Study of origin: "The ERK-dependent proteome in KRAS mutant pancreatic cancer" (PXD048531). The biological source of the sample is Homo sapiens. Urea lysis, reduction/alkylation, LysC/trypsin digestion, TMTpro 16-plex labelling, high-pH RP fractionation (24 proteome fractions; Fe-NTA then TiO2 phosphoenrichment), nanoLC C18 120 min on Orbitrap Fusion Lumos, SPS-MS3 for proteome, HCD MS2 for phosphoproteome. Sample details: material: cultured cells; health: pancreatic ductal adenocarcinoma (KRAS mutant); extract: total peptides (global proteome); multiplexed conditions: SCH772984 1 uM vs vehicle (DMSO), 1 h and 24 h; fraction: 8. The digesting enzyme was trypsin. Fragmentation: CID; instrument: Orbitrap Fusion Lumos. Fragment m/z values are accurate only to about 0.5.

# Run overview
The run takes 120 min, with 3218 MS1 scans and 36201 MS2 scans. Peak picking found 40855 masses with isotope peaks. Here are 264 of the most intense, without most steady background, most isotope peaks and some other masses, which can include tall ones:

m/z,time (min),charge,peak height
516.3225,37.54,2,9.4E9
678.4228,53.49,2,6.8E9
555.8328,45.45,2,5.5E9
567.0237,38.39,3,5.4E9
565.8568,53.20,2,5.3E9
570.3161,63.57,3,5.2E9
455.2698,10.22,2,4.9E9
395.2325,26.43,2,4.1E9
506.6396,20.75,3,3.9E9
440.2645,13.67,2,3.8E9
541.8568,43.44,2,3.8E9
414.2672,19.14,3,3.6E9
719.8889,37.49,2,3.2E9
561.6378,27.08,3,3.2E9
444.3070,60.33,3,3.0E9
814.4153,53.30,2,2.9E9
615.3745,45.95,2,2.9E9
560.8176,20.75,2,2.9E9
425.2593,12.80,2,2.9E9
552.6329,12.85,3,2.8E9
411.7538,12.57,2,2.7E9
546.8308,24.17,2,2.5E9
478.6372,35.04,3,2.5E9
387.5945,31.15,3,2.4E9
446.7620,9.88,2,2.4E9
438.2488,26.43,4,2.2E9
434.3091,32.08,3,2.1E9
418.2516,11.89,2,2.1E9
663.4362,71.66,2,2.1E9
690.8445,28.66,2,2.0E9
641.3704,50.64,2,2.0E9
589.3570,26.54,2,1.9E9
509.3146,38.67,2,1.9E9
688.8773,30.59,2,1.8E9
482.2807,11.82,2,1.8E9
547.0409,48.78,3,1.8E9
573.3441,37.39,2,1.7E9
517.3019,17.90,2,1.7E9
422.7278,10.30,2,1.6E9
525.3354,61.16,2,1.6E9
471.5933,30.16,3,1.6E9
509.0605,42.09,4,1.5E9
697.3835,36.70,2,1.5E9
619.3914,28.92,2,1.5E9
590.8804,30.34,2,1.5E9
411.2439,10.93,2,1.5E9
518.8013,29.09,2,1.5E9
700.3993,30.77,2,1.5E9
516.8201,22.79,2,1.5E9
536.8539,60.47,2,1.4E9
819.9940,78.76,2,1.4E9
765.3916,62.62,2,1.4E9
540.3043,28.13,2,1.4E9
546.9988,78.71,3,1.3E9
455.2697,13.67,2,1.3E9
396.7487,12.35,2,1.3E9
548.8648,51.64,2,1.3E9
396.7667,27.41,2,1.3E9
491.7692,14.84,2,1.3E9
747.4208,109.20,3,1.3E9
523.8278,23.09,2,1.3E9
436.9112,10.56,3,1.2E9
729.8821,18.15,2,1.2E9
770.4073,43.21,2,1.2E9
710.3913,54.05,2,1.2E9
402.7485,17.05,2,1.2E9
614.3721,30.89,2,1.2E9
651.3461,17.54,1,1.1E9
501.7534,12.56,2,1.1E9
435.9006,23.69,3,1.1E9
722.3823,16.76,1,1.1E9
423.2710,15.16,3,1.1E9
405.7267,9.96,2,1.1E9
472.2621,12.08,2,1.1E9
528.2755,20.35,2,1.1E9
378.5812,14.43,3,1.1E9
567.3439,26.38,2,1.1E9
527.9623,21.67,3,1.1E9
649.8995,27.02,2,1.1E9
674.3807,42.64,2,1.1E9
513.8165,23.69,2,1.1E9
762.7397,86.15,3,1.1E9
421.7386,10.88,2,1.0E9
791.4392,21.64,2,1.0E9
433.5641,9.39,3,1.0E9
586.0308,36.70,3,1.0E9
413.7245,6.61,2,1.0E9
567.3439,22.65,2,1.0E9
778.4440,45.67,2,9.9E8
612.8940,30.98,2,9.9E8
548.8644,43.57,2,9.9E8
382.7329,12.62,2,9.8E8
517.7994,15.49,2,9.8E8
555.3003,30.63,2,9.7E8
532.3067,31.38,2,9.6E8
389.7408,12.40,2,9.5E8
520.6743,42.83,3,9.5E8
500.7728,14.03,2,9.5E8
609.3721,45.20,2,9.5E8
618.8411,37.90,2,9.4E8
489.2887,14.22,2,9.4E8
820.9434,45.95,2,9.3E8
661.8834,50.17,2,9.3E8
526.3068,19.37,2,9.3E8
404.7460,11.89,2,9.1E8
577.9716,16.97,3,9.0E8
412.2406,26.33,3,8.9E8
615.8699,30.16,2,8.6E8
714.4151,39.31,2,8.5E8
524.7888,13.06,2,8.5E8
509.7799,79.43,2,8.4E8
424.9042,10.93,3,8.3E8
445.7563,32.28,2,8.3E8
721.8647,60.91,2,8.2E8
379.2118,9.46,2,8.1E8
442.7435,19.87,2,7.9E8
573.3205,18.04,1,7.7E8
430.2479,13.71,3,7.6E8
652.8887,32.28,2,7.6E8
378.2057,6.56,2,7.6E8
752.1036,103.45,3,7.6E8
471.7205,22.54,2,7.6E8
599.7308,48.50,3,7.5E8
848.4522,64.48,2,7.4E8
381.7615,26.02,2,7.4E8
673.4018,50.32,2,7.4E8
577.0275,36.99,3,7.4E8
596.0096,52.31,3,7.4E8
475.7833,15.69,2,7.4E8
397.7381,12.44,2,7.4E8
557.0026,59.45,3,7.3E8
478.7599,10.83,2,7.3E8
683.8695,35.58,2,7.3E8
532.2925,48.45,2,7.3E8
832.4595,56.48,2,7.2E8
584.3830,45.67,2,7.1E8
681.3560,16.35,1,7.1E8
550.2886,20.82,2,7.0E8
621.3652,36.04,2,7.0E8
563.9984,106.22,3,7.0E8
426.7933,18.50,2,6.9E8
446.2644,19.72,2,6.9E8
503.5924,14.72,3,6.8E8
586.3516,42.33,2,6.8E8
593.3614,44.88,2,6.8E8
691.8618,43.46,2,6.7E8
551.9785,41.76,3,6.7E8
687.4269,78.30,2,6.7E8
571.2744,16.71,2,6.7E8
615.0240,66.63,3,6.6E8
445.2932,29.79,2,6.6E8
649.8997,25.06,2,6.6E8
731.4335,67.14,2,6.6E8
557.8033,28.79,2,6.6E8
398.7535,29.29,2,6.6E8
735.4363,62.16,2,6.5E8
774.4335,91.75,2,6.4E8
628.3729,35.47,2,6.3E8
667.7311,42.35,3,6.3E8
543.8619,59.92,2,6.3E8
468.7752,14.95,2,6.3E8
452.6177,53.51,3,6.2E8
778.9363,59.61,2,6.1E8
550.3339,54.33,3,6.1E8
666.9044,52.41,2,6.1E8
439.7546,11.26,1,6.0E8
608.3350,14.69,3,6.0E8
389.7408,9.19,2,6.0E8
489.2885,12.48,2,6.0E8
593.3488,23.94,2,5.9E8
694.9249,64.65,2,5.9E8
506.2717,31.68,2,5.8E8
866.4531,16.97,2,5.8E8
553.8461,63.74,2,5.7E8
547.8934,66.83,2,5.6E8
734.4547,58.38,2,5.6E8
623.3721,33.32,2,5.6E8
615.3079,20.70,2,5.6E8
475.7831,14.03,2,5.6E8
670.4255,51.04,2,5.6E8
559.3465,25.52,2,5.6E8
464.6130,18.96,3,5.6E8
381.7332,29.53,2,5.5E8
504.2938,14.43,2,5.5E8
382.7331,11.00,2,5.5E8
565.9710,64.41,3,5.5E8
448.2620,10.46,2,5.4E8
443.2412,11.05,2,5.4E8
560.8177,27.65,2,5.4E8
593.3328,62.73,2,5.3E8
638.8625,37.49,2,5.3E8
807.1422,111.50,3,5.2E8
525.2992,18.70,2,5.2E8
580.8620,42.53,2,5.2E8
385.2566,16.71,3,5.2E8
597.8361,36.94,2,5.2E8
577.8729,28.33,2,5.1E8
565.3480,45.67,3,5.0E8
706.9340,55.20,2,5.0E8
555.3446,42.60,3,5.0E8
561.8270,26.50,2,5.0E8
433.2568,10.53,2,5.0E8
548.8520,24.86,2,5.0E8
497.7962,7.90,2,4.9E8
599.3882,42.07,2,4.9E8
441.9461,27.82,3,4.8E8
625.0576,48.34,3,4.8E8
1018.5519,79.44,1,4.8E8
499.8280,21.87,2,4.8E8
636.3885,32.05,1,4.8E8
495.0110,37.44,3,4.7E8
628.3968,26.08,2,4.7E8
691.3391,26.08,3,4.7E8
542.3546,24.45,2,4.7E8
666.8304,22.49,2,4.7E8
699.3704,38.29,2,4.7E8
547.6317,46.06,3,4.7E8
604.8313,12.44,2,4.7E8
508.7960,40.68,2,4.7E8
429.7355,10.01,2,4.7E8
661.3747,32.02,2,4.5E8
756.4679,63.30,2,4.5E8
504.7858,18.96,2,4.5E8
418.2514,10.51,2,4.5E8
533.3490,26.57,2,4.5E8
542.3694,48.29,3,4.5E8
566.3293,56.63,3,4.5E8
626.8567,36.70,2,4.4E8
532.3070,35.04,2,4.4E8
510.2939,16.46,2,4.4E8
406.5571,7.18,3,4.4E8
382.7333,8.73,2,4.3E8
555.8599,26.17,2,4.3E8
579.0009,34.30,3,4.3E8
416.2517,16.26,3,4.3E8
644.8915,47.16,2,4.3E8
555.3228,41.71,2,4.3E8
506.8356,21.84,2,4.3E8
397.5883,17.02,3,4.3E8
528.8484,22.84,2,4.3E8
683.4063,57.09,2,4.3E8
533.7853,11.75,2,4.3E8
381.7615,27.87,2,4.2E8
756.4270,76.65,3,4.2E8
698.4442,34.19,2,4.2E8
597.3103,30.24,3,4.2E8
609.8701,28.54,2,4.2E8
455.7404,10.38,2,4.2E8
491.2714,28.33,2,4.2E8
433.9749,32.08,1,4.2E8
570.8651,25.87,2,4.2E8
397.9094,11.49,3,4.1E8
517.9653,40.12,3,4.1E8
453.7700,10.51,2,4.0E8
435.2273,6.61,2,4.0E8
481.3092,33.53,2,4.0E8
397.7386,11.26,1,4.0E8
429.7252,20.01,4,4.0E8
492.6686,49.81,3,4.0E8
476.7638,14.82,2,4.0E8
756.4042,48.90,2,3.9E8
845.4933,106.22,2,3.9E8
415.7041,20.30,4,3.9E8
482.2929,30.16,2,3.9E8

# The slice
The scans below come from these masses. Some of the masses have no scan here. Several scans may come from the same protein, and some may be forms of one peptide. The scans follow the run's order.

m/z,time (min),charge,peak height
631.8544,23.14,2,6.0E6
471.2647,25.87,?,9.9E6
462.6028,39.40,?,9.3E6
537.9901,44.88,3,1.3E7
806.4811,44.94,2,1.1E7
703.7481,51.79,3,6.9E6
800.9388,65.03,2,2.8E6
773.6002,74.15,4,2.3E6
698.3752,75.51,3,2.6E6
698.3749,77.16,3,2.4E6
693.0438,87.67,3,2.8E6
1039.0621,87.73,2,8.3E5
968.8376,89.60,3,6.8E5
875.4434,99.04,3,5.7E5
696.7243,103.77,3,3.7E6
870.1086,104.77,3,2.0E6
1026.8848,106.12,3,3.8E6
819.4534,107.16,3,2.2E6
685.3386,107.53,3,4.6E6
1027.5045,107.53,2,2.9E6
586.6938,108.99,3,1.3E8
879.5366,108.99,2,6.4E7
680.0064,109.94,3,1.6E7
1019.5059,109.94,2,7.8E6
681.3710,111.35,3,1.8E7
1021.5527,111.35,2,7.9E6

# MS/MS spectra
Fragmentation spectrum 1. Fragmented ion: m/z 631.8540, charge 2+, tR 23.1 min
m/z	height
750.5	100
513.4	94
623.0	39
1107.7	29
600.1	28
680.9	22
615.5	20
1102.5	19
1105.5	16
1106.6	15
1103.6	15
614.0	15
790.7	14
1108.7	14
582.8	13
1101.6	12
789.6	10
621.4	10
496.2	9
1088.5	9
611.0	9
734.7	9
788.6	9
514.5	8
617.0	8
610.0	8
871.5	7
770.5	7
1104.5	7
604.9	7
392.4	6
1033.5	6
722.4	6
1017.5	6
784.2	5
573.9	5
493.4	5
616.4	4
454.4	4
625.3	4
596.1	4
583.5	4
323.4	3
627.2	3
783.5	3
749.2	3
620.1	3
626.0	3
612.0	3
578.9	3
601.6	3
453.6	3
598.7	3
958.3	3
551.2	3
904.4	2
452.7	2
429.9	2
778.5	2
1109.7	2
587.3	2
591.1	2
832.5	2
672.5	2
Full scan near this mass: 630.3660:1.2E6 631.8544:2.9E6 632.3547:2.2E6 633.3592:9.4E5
Peptide call: (tmtpro)-STGAEPGLAR, good, 90%
Explained peaks: [(750.5, "b5"), (513.4, "y5"), (623.0, "p-H2O^2"), (621.4, "b4"), (1088.5, "b9"), (514.5, "y5 isotope"), (871.5, "y9"), (770.5, "y8"), (392.4, "b1"), (1017.5, "b8"), (493.4, "b2")]

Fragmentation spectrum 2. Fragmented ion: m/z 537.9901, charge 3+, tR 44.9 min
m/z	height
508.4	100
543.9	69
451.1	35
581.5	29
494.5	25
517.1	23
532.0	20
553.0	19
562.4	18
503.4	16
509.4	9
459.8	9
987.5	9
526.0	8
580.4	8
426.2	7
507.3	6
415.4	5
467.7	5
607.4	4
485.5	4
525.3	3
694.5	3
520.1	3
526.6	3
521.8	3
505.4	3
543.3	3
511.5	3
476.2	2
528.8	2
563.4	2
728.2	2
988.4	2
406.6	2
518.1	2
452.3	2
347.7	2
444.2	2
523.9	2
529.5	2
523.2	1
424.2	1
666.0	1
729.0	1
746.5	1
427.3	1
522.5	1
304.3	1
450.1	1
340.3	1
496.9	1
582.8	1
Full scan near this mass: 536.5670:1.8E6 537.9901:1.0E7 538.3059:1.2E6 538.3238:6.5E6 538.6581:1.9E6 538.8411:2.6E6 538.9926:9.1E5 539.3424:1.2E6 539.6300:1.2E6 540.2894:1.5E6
Peptide call: (tmtpro)-TGVPSTASVGK(tmtpro), firm, 99%
Explained peaks: [(508.4, "y2"), (543.9, "b9-H2O^2"), (451.1, "y1 or b7-H2O^2"), (581.5, "b10^2"), (494.5, "b8-H2O^2"), (532.0, "p-H2O^3"), (553.0, "b9^2"), (562.4, "b3"), (503.4, "b8^2"), (509.4, "y2 isotope"), (459.8, "b7^2"), (987.5, "b8-H2O"), (526.0, "y8^2"), (415.4, "b6-H2O^2"), (607.4, "y3"), (694.5, "y4"), (563.4, "b3 isotope"), (988.4, "b8-H2O isotope"), (746.5, "b5")]

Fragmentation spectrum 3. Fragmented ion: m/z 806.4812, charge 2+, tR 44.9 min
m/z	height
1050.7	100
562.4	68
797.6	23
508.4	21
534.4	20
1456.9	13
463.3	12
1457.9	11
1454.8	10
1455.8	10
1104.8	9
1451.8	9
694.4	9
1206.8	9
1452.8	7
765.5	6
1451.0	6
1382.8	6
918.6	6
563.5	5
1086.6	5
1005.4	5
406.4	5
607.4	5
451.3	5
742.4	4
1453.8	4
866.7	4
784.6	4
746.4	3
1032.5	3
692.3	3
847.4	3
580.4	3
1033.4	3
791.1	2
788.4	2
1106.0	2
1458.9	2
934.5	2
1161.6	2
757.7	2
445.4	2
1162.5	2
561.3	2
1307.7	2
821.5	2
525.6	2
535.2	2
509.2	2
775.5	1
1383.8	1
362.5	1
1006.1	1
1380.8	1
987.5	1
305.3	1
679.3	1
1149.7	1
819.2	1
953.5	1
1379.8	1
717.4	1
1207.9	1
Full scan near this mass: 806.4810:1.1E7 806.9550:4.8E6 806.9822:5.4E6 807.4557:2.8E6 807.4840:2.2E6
The same neutral mass as scan 2, in a different charge state and at about the same time. Shared peaks include scan 2's b3, b5, y2, y3 and y4.
Peptide call: (tmtpro)-TGVPSTASVGK(tmtpro), firm, 99%
Explained peaks: [(1050.7, "y8"), (562.4, "b3"), (797.6, "p-H2O^2"), (508.4, "y2"), (534.4, "a3"), (463.3, "b2"), (1104.8, "b9"), (694.4, "y4"), (1206.8, "y10"), (765.5, "y5"), (918.6, "b7"), (563.5, "b3 isotope"), (1086.6, "b9-H2O"), (406.4, "b1"), (607.4, "y3"), (451.3, "y1"), (866.7, "y6"), (746.4, "b5"), (509.2, "y2 isotope"), (1207.9, "y10 isotope")]

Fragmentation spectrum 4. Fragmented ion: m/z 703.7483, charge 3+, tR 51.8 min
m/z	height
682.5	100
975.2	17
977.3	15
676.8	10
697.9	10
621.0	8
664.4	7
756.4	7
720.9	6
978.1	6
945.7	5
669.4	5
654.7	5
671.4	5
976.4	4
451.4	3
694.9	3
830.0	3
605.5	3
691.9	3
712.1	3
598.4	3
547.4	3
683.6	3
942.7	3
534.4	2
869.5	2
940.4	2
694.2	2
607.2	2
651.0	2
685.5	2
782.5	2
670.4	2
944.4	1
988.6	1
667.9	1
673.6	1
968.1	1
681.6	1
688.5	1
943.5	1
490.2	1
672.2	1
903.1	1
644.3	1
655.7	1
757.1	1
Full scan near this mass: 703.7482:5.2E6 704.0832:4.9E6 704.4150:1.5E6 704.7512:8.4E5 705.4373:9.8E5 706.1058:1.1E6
Peptide call: (tmtpro)-K(tmtpro)QNNFSLAM(ox)K(tmtpro), firm, 99%
Explained peaks: [(697.9, "p-H2O^3"), (621.0, "b5^2"), (664.4, "b6^2"), (756.4, "b8^2"), (720.9, "b7^2"), (669.4, "y3"), (451.4, "y1"), (830.0, "b9^2"), (598.4, "y2"), (547.4, "b4^2"), (869.5, "y5"), (670.4, "y3 isotope")]

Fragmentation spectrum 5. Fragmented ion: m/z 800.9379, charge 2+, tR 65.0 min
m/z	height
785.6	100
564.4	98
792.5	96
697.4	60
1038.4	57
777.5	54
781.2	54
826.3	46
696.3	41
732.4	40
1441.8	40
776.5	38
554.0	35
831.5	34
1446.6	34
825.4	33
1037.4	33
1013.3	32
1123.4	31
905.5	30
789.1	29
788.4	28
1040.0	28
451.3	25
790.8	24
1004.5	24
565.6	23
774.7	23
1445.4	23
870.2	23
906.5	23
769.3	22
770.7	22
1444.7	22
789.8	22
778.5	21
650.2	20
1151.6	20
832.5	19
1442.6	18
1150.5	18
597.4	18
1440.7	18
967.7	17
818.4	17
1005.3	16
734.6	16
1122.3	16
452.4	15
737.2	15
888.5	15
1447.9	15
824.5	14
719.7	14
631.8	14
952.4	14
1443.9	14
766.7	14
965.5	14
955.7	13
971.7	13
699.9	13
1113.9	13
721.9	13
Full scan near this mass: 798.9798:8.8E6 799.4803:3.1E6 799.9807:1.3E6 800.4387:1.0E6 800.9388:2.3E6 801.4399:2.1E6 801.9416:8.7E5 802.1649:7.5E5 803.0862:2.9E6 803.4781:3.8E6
Peptide call: (tmtpro)-FEDEPDLK(tmtpro), good, 95%
Explained peaks: [(564.4, "y2"), (696.3, "b3"), (776.5, "y4"), (825.4, "b4"), (1037.4, "b6"), (905.5, "y5"), (451.3, "y1"), (565.6, "y2 isotope"), (1150.5, "b7"), (888.5, "y5-NH3")]

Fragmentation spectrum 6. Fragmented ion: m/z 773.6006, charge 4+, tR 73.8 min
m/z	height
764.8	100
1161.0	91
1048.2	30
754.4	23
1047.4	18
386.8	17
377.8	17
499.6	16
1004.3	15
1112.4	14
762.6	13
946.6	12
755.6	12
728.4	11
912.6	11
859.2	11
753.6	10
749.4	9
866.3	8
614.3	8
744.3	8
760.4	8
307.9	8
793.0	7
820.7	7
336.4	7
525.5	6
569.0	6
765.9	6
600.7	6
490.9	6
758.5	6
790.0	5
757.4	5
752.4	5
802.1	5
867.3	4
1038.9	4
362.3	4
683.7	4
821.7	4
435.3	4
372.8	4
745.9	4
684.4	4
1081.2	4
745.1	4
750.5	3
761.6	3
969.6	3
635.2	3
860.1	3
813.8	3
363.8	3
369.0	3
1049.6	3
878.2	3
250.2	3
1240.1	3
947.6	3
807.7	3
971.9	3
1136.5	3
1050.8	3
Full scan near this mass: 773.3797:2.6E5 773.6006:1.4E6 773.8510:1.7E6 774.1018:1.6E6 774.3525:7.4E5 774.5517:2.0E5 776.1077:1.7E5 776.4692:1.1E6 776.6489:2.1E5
Peptide call: (tmtpro)-GHDGTPESDC(cam)FAFTESHYNAELFR, firm, 99%
Explained peaks: [(1161.0, "y19^2"), (754.4, "b11^2 or b5-H2O"), (1047.4, "y17^2"), (386.8, "b5^2"), (1004.3, "y16^2"), (1112.4, "y18^2"), (946.6, "y15^2"), (912.6, "y7"), (749.4, "y6"), (866.3, "y14^2"), (614.3, "b3"), (793.0, "y13^2"), (336.4, "b4^2"), (790.0, "b12^2"), (757.4, "y12^2"), (362.3, "b1"), (750.5, "y6 isotope"), (1049.6, "y8")]

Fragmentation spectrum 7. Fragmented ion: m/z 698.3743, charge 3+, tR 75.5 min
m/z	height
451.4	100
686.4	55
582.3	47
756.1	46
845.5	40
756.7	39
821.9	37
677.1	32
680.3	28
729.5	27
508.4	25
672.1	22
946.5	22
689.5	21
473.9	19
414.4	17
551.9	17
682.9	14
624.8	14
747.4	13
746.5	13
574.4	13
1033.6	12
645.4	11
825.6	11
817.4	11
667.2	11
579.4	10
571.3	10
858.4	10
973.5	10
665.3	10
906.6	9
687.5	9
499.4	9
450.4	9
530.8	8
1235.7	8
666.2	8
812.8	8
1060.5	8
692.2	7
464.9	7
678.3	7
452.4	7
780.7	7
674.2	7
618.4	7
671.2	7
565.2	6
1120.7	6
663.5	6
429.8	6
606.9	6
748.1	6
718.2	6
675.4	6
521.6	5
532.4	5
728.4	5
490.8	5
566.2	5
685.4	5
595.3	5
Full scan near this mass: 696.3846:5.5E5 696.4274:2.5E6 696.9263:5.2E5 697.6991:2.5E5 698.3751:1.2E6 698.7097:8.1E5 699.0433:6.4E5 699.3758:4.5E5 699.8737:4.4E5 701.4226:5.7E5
Peptide call: (tmtpro)-NLLTVTSSDEM(ox)MK(tmtpro), firm, 99%
Explained peaks: [(451.4, "y1"), (582.3, "y2"), (756.1, "b11^2"), (845.5, "b5"), (821.9, "b12^2"), (729.5, "y3 or b4-NH3"), (508.4, "b7-H2O^2"), (946.5, "b6"), (473.9, "b6^2"), (551.9, "b8-H2O^2"), (682.9, "b10^2"), (624.8, "y8^2"), (747.4, "b11-H2O^2"), (746.5, "b4"), (574.4, "y7^2"), (1033.6, "b7"), (645.4, "b3"), (858.4, "y4"), (973.5, "y5"), (530.8, "y6^2"), (1235.7, "b9"), (812.8, "b12-H2O^2"), (1060.5, "y6"), (464.9, "b6-H2O^2"), (452.4, "y1 isotope"), (618.4, "b9^2"), (1120.7, "b8"), (429.8, "y4^2"), (532.4, "b2"), (728.4, "b4-H2O")]

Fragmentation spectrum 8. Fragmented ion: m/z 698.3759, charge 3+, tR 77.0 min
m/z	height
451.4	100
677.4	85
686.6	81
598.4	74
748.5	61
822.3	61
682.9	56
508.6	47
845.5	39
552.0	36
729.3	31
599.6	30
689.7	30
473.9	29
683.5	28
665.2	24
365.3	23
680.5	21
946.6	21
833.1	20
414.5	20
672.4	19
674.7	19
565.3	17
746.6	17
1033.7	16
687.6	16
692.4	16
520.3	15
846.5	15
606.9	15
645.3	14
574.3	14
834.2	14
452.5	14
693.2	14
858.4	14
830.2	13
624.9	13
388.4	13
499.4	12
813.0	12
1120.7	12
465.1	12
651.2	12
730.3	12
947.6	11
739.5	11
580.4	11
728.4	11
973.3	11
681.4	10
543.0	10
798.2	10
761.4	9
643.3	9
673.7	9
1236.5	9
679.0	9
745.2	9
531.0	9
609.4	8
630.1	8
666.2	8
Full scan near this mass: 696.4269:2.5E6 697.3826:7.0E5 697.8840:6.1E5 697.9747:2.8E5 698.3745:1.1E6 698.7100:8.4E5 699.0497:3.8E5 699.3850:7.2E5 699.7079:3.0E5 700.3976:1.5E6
The same precursor as scan 7. A modification may sit on another residue here, which would move the fragments between the two sites. Shared peaks include that scan's b10^2, b12^2, y1, y4, y5, y6^2, y7^2 and y8^2.
Peptide call: (tmtpro)-NLLTVTSSDEMM(ox)K(tmtpro), firm, 99%
Explained peaks: [(451.4, "y1"), (598.4, "y2"), (748.5, "b11^2"), (822.3, "b12^2"), (682.9, "b10^2"), (508.6, "b7-H2O^2"), (845.5, "b5"), (552.0, "b8-H2O^2"), (729.3, "y3"), (473.9, "b6^2"), (946.6, "b6"), (746.6, "b4"), (1033.7, "b7"), (846.5, "b5 isotope"), (645.3, "b3"), (574.3, "y7^2"), (452.5, "y1 isotope"), (858.4, "y4"), (624.9, "y8^2"), (813.0, "b12-H2O^2"), (1120.7, "b8"), (730.3, "y3 isotope"), (947.6, "b6 isotope"), (739.5, "b11-H2O^2"), (580.4, "y2-H2O"), (728.4, "b4-H2O"), (973.3, "y5"), (531.0, "y6^2")]

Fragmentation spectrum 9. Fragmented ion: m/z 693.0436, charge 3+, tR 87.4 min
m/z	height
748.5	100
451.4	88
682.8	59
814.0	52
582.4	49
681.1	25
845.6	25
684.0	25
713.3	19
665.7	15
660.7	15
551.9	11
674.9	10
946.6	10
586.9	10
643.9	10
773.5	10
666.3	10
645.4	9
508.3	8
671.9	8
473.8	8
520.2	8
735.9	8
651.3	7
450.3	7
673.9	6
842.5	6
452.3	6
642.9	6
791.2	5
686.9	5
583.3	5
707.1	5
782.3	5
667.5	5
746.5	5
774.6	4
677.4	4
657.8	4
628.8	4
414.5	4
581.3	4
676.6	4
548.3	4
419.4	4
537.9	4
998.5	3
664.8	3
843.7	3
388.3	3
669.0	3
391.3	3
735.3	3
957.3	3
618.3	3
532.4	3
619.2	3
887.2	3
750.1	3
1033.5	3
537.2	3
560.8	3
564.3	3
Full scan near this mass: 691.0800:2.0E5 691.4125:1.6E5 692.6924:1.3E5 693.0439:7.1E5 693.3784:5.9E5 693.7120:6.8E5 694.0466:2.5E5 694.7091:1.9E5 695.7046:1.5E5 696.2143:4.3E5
Relative to scan 7, this peptide measures about 15.99 Da lighter. The peaks in common include scan 7's b3, b4, b5, b6, b6^2, b10^2, y1 and y2. Shifted by that mass, divided by the ion's charge: scan 7's b11^2 to 748.5, b12^2 to 814.0, y4 to 842.5.
Peptide call: (tmtpro)-NLLTVTSSDEMMK(tmtpro), firm, 99%
Explained peaks: [(748.5, "b11^2"), (451.4, "y1"), (682.8, "b10^2"), (814.0, "b12^2"), (582.4, "y2"), (845.6, "b5"), (713.3, "y3"), (551.9, "b8-H2O^2"), (946.6, "b6"), (773.5, "y11^2"), (666.3, "y9^2"), (645.4, "b3"), (508.3, "b7-H2O^2"), (473.8, "b6^2"), (842.5, "y4"), (452.3, "y1 isotope"), (583.3, "y2 isotope"), (746.5, "b4"), (419.4, "b1"), (391.3, "a1"), (532.4, "b2"), (560.8, "b8^2")]

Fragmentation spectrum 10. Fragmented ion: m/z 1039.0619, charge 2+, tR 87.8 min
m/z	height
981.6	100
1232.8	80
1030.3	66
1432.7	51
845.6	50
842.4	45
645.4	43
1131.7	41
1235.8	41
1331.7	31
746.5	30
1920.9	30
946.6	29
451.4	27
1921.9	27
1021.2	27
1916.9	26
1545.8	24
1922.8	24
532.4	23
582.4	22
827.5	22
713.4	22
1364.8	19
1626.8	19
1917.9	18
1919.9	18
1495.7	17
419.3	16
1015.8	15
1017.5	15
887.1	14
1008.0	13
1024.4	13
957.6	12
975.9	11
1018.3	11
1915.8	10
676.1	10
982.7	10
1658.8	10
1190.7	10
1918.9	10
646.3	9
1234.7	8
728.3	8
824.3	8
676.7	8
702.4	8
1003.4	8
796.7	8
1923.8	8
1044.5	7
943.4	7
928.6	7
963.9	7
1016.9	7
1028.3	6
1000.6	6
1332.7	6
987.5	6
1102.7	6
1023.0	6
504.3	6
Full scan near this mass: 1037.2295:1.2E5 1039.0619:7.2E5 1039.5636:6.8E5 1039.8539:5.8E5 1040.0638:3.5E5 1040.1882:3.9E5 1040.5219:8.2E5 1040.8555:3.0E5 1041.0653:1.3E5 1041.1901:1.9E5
Same neutral mass as scan 9, at another charge and at about the same time. The peaks in common include that scan's b3, b4, b5, b6, y1, y2, y3 and y4.
Peptide call: (tmtpro)-NLLTVTSSDEMMK(tmtpro), firm, 99%
Explained peaks: [(1232.8, "y8"), (1030.3, "p-H2O^2"), (1432.7, "y10"), (845.6, "b5"), (842.4, "y4"), (645.4, "b3"), (1131.7, "y7"), (1235.8, "b9"), (1331.7, "y9"), (746.5, "b4"), (946.6, "b6"), (451.4, "y1"), (1545.8, "y11"), (532.4, "b2"), (582.4, "y2"), (827.5, "b5-H2O"), (713.4, "y3"), (1364.8, "b10"), (1626.8, "b12"), (1495.7, "b11"), (419.3, "b1"), (957.6, "y5"), (1658.8, "y12"), (646.3, "b3 isotope"), (1044.5, "y6"), (928.6, "b6-H2O"), (1332.7, "y9 isotope"), (1102.7, "b8-H2O"), (504.3, "a2")]

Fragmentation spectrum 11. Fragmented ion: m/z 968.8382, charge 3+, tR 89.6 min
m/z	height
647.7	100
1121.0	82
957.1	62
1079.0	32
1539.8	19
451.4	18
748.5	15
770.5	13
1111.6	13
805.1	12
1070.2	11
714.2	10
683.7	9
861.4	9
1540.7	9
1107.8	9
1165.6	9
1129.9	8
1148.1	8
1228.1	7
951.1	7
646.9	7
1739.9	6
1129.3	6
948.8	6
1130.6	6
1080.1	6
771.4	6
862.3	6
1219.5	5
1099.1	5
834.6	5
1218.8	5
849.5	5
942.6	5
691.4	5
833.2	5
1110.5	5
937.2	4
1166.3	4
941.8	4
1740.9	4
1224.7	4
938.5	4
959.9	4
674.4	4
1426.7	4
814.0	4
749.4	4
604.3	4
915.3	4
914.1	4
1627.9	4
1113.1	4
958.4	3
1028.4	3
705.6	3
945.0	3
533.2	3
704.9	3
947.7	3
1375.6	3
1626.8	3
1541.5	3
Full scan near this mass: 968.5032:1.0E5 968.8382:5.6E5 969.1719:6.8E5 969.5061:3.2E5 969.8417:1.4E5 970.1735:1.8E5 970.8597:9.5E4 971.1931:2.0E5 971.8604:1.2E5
Peptide call: (tmtpro)-EVATEEFNSDISLSDNTTPVK(tmtpro), firm, 99%
Explained peaks: [(647.7, "y3"), (1121.0, "b18-H2O^2"), (1079.0, "b17^2"), (1539.8, "b11"), (451.4, "y1"), (748.5, "y4"), (770.5, "b11^2"), (805.1, "b12-H2O^2"), (1070.2, "b17-H2O^2"), (714.2, "b10^2"), (683.7, "y10^2"), (861.4, "b13-H2O^2"), (1540.7, "b11 isotope"), (1165.6, "y8"), (1129.9, "b18^2"), (1739.9, "b13"), (834.6, "b5"), (849.5, "y5"), (1110.5, "b7"), (1740.9, "b13 isotope"), (1224.7, "b8"), (1426.7, "b10"), (814.0, "b12^2"), (749.4, "y4 isotope"), (604.3, "b3"), (914.1, "b14^2"), (1627.9, "b12 isotope"), (1028.4, "b16^2"), (533.2, "b2"), (704.9, "b10-H2O^2"), (1626.8, "b12")]

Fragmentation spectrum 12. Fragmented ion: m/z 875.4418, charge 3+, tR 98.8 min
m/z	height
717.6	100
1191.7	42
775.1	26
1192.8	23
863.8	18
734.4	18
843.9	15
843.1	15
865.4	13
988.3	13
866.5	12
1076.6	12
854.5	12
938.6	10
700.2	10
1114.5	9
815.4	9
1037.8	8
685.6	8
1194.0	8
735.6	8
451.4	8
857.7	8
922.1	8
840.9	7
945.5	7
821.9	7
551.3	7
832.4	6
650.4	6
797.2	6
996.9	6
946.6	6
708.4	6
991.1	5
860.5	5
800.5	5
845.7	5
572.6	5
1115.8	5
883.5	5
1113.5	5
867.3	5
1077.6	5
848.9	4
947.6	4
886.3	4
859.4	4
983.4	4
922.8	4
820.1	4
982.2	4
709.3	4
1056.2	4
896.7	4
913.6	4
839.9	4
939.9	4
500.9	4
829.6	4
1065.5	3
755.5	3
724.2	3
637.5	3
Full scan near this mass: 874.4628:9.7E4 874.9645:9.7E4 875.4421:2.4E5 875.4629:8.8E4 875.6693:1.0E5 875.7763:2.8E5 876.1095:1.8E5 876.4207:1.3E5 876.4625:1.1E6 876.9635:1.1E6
Peptide call: (tmtpro)-ELADVLMDPPM(ox)DDQPGEK(tmtpro), good, 90%
Explained peaks: [(717.6, "y10^2"), (1191.7, "b8"), (775.1, "y11^2"), (1192.8, "b8 isotope"), (734.4, "y4"), (1076.6, "b7"), (815.4, "b12-H2O^2 or b5-NH3"), (735.6, "y4 isotope"), (451.4, "y1"), (945.5, "b6"), (832.4, "b5"), (1077.6, "b7 isotope"), (637.5, "y3")]

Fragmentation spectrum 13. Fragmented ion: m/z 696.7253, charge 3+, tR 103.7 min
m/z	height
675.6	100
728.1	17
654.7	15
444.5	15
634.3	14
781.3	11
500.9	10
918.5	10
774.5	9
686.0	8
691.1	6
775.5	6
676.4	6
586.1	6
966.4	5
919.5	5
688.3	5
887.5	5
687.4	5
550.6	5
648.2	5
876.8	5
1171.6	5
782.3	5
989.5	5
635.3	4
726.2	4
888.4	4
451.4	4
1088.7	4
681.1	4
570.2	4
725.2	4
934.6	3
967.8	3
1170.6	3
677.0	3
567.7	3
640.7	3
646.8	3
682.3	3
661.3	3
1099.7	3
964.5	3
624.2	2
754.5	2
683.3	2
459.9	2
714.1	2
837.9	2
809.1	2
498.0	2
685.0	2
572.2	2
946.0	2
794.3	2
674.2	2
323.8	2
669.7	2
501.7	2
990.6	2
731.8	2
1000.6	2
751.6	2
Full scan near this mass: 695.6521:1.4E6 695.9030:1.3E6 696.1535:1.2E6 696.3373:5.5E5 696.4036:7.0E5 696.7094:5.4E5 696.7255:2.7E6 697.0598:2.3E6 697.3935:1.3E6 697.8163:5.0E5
Peptide call: (tmtpro)-VLEQLIVAHFPM(ox)QSR, firm, 99%
Explained peaks: [(728.1, "b10^2"), (654.7, "b9^2"), (444.5, "b5^2"), (634.3, "y5"), (781.3, "y6"), (500.9, "b6^2"), (918.5, "y7"), (774.5, "b4"), (919.5, "y7 isotope"), (887.5, "b5"), (782.3, "y6 isotope"), (989.5, "y8"), (635.3, "y5 isotope"), (1088.7, "y9"), (1099.7, "b7"), (459.9, "y7^2"), (990.6, "y8 isotope"), (1000.6, "b6")]

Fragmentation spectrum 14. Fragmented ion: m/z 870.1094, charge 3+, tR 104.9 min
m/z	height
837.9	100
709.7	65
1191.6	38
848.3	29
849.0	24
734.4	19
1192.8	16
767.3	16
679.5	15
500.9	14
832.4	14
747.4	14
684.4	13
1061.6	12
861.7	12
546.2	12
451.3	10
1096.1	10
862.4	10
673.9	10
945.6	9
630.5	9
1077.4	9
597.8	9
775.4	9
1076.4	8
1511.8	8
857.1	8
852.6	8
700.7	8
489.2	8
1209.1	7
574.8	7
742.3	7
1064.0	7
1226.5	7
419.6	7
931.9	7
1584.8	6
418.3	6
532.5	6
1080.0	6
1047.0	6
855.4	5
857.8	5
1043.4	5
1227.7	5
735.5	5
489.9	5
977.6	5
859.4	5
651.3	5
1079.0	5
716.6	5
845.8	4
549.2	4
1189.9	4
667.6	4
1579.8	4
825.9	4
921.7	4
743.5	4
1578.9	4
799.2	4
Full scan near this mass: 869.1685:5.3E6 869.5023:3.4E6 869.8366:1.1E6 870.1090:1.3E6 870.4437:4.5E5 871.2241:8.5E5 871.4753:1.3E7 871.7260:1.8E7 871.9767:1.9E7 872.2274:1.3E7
Against scan 12, the neutral mass is about 16.00 Da lighter. Recurring here: that scan's b6, b8, y1 and y4. Shifted by that mass, divided by the ion's charge: scan 12's y10^2 to 709.7, y11^2 to 767.3.
Peptide call: (tmtpro)-ELADVLMDPPMDDQPGEK(tmtpro), good, 90%
Explained peaks: [(709.7, "y10^2"), (1191.6, "b8"), (734.4, "y4"), (1192.8, "b8 isotope"), (767.3, "y11^2"), (832.4, "b5 or y12^2"), (684.4, "b10-H2O^2"), (451.3, "y1"), (862.4, "y5"), (945.6, "b6"), (489.2, "y6^2"), (735.5, "y4 isotope")]

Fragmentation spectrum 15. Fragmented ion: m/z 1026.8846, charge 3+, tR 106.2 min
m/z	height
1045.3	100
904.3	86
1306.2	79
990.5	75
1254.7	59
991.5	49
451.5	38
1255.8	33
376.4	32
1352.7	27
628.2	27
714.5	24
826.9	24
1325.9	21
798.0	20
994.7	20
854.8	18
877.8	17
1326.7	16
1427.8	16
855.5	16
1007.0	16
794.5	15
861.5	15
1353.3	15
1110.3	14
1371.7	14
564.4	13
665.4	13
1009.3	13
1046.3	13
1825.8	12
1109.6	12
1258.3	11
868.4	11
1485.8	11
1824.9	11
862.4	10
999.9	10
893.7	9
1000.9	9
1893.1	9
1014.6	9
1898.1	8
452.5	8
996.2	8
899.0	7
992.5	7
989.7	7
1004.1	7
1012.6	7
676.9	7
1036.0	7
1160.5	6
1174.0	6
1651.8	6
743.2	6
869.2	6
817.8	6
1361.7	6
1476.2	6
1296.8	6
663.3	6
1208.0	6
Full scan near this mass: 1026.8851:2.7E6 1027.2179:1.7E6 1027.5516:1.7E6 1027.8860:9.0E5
Peptide call: (tmtpro)-APPYQEPPWGGPATAPYSLETLK(tmtpro), firm, 99%
Explained peaks: [(1045.3, "y17^2"), (904.3, "b15-H2O^2"), (990.5, "b6"), (1254.7, "y8"), (991.5, "b6 isotope"), (451.5, "y1"), (1255.8, "y8 isotope"), (376.4, "b1"), (1352.7, "y22^2 or b9-H2O"), (628.2, "y8^2"), (826.9, "b13^2 or y13^2"), (1325.9, "y9"), (798.0, "y12^2"), (994.7, "y6"), (854.8, "y14^2"), (877.8, "b14^2"), (1326.7, "y9 isotope"), (1427.8, "b10"), (794.5, "y4"), (861.5, "b5"), (564.4, "y2"), (665.4, "y3"), (1109.6, "y18^2"), (1258.3, "b21^2"), (868.4, "b14-H2O^2"), (862.4, "b5 isotope"), (452.5, "y1 isotope"), (1174.0, "y19^2"), (743.2, "b11^2"), (1208.0, "b20^2")]

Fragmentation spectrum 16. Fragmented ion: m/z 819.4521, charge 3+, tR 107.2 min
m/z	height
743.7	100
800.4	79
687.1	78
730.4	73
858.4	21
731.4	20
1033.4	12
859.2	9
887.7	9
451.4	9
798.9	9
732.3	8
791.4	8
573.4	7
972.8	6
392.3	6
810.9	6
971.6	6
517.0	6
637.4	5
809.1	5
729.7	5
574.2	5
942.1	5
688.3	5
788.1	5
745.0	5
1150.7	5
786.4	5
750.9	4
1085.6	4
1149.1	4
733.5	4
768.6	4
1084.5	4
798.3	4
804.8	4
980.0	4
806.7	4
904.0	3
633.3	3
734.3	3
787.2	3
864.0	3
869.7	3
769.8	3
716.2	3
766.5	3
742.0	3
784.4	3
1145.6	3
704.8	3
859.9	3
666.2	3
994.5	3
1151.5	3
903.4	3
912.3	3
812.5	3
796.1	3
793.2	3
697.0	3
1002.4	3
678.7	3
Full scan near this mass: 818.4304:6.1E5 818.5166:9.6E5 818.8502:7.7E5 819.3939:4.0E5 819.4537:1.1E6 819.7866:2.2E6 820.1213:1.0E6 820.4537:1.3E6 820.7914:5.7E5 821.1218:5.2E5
Peptide call: (tmtpro)-SLNNPAMLQVLLQPQLC(cam)GR, good, 90%
Explained peaks: [(743.7, "b11^2"), (800.4, "b12^2"), (687.1, "b10^2"), (730.4, "y6"), (858.4, "y7"), (731.4, "y6 isotope"), (1033.4, "b16^2 or y18^2"), (451.4, "b6^2"), (791.4, "b12-H2O^2 or b12-NH3^2"), (971.6, "y8"), (637.4, "b9^2"), (633.3, "y5"), (1145.6, "b8"), (812.5, "b5-H2O")]

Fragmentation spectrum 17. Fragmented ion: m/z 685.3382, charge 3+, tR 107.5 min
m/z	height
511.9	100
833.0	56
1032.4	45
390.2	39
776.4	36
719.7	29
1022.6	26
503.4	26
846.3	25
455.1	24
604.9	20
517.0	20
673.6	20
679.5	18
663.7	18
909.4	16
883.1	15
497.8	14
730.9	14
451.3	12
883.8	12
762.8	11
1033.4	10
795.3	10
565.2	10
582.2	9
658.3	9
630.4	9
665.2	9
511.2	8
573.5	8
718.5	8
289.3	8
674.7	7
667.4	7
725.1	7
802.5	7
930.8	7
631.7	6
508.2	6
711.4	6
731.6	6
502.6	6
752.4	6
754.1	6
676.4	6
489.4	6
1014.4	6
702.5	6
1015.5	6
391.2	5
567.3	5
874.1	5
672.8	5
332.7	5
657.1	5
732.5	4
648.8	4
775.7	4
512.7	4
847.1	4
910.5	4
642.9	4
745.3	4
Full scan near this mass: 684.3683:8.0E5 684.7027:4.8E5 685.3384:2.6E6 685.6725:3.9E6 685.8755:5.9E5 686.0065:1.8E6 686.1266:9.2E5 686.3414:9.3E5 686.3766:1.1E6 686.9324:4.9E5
Peptide call: (tmtpro)-M(ox)DPMNIWDDIITNR, good, 85%; or (tmtpro)-MDPM(ox)NIWDDIITNR, speculative, 10%
Explained peaks, taking the likeliest candidate: [(511.9, "b6^2"), (833.0, "b11^2"), (1032.4, "y8"), (390.2, "y3"), (776.4, "b10^2"), (719.7, "b9^2"), (1022.6, "b6"), (503.4, "y4"), (846.3, "y7"), (604.9, "b7^2"), (517.0, "y8^2"), (679.5, "p-H2O^3"), (909.4, "b5"), (883.8, "b12^2"), (1033.4, "y8 isotope"), (795.3, "b4"), (630.4, "y10^2"), (573.5, "y9^2"), (289.3, "y2"), (391.2, "y3 isotope"), (567.3, "b2"), (910.5, "b5 isotope")]

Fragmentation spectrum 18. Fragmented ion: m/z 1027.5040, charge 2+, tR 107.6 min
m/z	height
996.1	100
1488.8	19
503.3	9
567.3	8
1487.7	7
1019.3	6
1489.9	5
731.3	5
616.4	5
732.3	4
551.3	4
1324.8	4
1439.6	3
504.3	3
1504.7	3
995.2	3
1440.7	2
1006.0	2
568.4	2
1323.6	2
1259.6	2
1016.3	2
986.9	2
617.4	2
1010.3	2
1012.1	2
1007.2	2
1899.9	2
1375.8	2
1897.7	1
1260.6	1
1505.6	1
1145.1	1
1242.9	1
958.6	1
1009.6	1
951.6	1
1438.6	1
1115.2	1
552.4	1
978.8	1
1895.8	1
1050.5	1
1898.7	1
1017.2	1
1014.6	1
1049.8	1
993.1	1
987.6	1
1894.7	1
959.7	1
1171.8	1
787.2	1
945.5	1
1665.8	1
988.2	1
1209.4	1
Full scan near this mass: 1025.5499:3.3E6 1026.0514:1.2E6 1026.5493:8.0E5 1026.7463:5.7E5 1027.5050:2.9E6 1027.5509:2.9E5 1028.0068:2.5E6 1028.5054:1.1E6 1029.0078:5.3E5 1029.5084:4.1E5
Peptide call: (tmtpro)-M(ox)DPMNIWDDIITNR, good, 85%; or another sequence or form, speculative, 15%
Explained peaks: [(503.3, "y4"), (567.3, "b2"), (1487.7, "y12"), (731.3, "y6"), (616.4, "y5"), (504.3, "y4 isotope"), (568.4, "b2 isotope"), (1323.6, "b8"), (1259.6, "y10"), (617.4, "y5 isotope"), (1260.6, "y10 isotope")]

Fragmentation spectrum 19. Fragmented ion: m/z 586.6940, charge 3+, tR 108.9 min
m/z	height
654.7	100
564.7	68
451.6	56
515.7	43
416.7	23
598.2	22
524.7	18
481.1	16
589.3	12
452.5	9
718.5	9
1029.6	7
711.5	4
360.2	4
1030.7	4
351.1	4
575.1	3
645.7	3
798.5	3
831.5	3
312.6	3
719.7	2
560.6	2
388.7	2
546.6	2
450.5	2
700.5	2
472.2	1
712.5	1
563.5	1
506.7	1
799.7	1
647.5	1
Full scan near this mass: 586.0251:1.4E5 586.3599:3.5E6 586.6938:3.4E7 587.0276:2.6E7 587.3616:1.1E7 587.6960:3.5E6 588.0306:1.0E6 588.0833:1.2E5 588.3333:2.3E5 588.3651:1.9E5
Peptide call: (tmtpro)-AALSALESFLK(tmtpro), firm, 99%
Explained peaks: [(654.7, "b10^2"), (564.7, "y2"), (451.6, "y1"), (515.7, "b8-H2O^2"), (416.7, "b6^2"), (598.2, "b9^2"), (524.7, "b8^2"), (481.1, "b7^2"), (589.3, "b9-H2O^2 or b9-NH3^2"), (452.5, "y1 isotope"), (718.5, "b5"), (1029.6, "b8-H2O"), (711.5, "y3"), (1030.7, "b8-H2O isotope"), (798.5, "y4"), (831.5, "b6"), (560.6, "b3"), (712.5, "y3 isotope"), (799.7, "y4 isotope"), (647.5, "b4")]

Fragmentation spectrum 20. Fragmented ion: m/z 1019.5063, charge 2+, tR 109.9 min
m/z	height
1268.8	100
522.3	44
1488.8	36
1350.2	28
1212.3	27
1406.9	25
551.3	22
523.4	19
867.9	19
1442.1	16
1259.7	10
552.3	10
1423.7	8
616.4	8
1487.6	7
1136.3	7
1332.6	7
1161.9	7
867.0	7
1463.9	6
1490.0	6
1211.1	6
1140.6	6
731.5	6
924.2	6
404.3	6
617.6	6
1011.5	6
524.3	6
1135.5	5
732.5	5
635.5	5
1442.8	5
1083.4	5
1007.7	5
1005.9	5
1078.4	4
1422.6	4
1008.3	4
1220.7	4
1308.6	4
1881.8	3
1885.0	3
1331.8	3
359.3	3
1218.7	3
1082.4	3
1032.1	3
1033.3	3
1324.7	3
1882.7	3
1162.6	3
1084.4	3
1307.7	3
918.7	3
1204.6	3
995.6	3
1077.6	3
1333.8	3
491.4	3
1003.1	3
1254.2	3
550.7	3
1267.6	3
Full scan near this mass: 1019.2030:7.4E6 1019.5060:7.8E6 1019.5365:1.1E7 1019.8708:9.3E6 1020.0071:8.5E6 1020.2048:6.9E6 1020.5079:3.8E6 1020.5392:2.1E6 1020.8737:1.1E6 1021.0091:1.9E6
Against scan 18, this peptide measures about 16.00 Da lighter. Shared peaks include that scan's y5, y6 and y10. Moved by the same mass: scan 18's b2 to 551.3, b8 to 1307.7.
Peptide call: (tmtpro)-MDPMNIWDDIITNR, good, 90%
Explained peaks: [(551.3, "b2"), (1259.7, "y10"), (552.3, "b2 isotope"), (616.4, "y5"), (731.5, "y6"), (1422.6, "b9"), (1307.7, "b8")]

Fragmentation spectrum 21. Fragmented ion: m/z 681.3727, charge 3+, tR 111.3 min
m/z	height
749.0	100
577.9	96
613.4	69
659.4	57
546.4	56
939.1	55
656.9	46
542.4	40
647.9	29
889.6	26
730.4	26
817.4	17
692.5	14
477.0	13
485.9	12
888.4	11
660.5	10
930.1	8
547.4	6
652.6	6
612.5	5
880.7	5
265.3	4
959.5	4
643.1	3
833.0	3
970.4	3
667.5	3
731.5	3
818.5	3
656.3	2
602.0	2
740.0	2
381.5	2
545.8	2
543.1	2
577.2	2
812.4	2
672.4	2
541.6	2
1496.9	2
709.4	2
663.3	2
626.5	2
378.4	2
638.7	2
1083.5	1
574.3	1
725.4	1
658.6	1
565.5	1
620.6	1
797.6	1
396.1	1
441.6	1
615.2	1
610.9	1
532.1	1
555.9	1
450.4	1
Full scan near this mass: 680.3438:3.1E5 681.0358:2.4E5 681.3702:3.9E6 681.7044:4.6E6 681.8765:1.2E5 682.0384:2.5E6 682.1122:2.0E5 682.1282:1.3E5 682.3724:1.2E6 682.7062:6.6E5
Peptide call: (tmtpro)-YAIC(cam)SALAASALPALVM(ox), firm, 99%
Explained peaks: [(749.0, "b12^2"), (577.9, "b8^2"), (613.4, "b9^2"), (659.4, "y6"), (546.4, "y5"), (939.1, "b16^2"), (656.9, "b10^2"), (542.4, "b7^2"), (647.9, "b10-H2O^2"), (889.6, "b15^2"), (730.4, "y7"), (817.4, "y8"), (692.5, "b11^2"), (477.0, "b6-H2O^2"), (485.9, "b6^2"), (888.4, "y9"), (660.5, "y6 isotope"), (930.1, "b16-H2O^2"), (547.4, "y5 isotope"), (652.6, "b3"), (880.7, "b15-H2O^2"), (265.3, "y2"), (959.5, "y10"), (833.0, "b14^2"), (970.4, "b6"), (731.5, "y7 isotope"), (818.5, "y8 isotope"), (740.0, "b12-H2O^2"), (812.4, "b4"), (1496.9, "b12")]

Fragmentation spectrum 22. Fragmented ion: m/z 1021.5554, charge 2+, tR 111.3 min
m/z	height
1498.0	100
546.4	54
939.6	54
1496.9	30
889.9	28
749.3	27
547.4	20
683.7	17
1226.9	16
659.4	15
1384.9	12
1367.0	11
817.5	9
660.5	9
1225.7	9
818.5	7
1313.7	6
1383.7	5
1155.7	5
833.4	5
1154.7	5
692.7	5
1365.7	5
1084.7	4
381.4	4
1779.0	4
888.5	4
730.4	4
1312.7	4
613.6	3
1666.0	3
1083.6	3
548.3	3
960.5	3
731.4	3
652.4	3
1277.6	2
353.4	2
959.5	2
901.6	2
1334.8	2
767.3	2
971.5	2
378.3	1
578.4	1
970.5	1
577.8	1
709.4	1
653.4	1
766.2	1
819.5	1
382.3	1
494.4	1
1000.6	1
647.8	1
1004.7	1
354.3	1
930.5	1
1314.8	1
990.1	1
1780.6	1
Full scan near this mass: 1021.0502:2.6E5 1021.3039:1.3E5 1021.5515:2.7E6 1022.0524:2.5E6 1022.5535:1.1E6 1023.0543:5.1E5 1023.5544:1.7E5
Same neutral mass as scan 21, in a different charge state and at about the same time. The peaks in common include scan 21's b6, b12, y5, y6, y7, y8, y9 and y10.
Peptide call: (tmtpro)-YAIC(cam)SALAASALPALVM(ox), firm, 99%
Explained peaks: [(546.4, "y5"), (1496.9, "b12"), (547.4, "y5 isotope"), (659.4, "y6"), (817.5, "y8"), (1225.7, "b9"), (1383.7, "b11"), (1154.7, "b8"), (1365.7, "b11-H2O"), (888.5, "y9"), (730.4, "y7"), (1312.7, "b10"), (1083.6, "b7"), (652.4, "b3"), (959.5, "y10"), (970.5, "b6"), (653.4, "b3 isotope")]

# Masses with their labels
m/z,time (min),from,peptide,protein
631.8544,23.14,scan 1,(tmtpro)-STGAEPGLAR,OTUD7A (or a close relative)
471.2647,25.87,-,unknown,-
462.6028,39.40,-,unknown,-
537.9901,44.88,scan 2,(tmtpro)-TGVPSTASVGK(tmtpro),ITPRID2
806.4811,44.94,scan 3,(tmtpro)-TGVPSTASVGK(tmtpro),ITPRID2
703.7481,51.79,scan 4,(tmtpro)-K(tmtpro)QNNFSLAM(ox)K(tmtpro),PRKDC
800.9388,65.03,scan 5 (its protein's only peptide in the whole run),(tmtpro)-FEDEPDLK(tmtpro),SNX7 (rests on one peptide)
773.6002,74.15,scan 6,(tmtpro)-GHDGTPESDC(cam)FAFTESHYNAELFR,RABGAP1
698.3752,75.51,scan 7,(tmtpro)-NLLTVTSSDEM(ox)MK(tmtpro),PRKDC
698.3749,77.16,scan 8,(tmtpro)-NLLTVTSSDEMM(ox)K(tmtpro),PRKDC
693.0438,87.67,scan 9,(tmtpro)-NLLTVTSSDEMMK(tmtpro),PRKDC
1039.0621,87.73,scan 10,(tmtpro)-NLLTVTSSDEMMK(tmtpro),PRKDC
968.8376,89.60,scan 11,(tmtpro)-EVATEEFNSDISLSDNTTPVK(tmtpro),RIF1
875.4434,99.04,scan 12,(tmtpro)-ELADVLMDPPM(ox)DDQPGEK(tmtpro),RABGAP1
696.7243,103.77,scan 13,(tmtpro)-VLEQLIVAHFPM(ox)QSR,PRKDC
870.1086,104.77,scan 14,(tmtpro)-ELADVLMDPPMDDQPGEK(tmtpro),RABGAP1
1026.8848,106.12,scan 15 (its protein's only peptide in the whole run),(tmtpro)-APPYQEPPWGGPATAPYSLETLK(tmtpro),SLC4A1AP (rests on one peptide)
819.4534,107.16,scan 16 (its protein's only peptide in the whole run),(tmtpro)-SLNNPAMLQVLLQPQLC(cam)GR,RAVER2 (rests on one peptide)
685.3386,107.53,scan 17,(tmtpro)-M(ox)DPMNIWDDIITNR (site uncertain),PRKDC
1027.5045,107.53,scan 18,(tmtpro)-M(ox)DPMNIWDDIITNR,PRKDC
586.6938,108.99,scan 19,(tmtpro)-AALSALESFLK(tmtpro),PRKDC
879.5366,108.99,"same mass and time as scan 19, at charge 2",(tmtpro)-AALSALESFLK(tmtpro),PRKDC
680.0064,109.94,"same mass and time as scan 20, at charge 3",(tmtpro)-MDPMNIWDDIITNR,PRKDC
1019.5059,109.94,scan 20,(tmtpro)-MDPMNIWDDIITNR,PRKDC
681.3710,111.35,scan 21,(tmtpro)-YAIC(cam)SALAASALPALVM(ox),RPL4
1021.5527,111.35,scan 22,(tmtpro)-YAIC(cam)SALAASALPALVM(ox),RPL4

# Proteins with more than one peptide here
- Scans 4, 7, 8, 9, 10, 13, 17, 18, 19 and 20: 5 peptides of DNA-dependent protein kinase catalytic subunit (PRKDC, P78527). These scans cover residues 311-321, 869-881, 1713-1727, 3173-3186 and 3248-3257 of its 4128 residues.
- Scans 6, 12 and 14: 2 peptides of Rab GTPase-activating protein 1 (RABGAP1, Q9Y3P9). These scans cover residues 63-80 and 221-244 of its 1069 residues.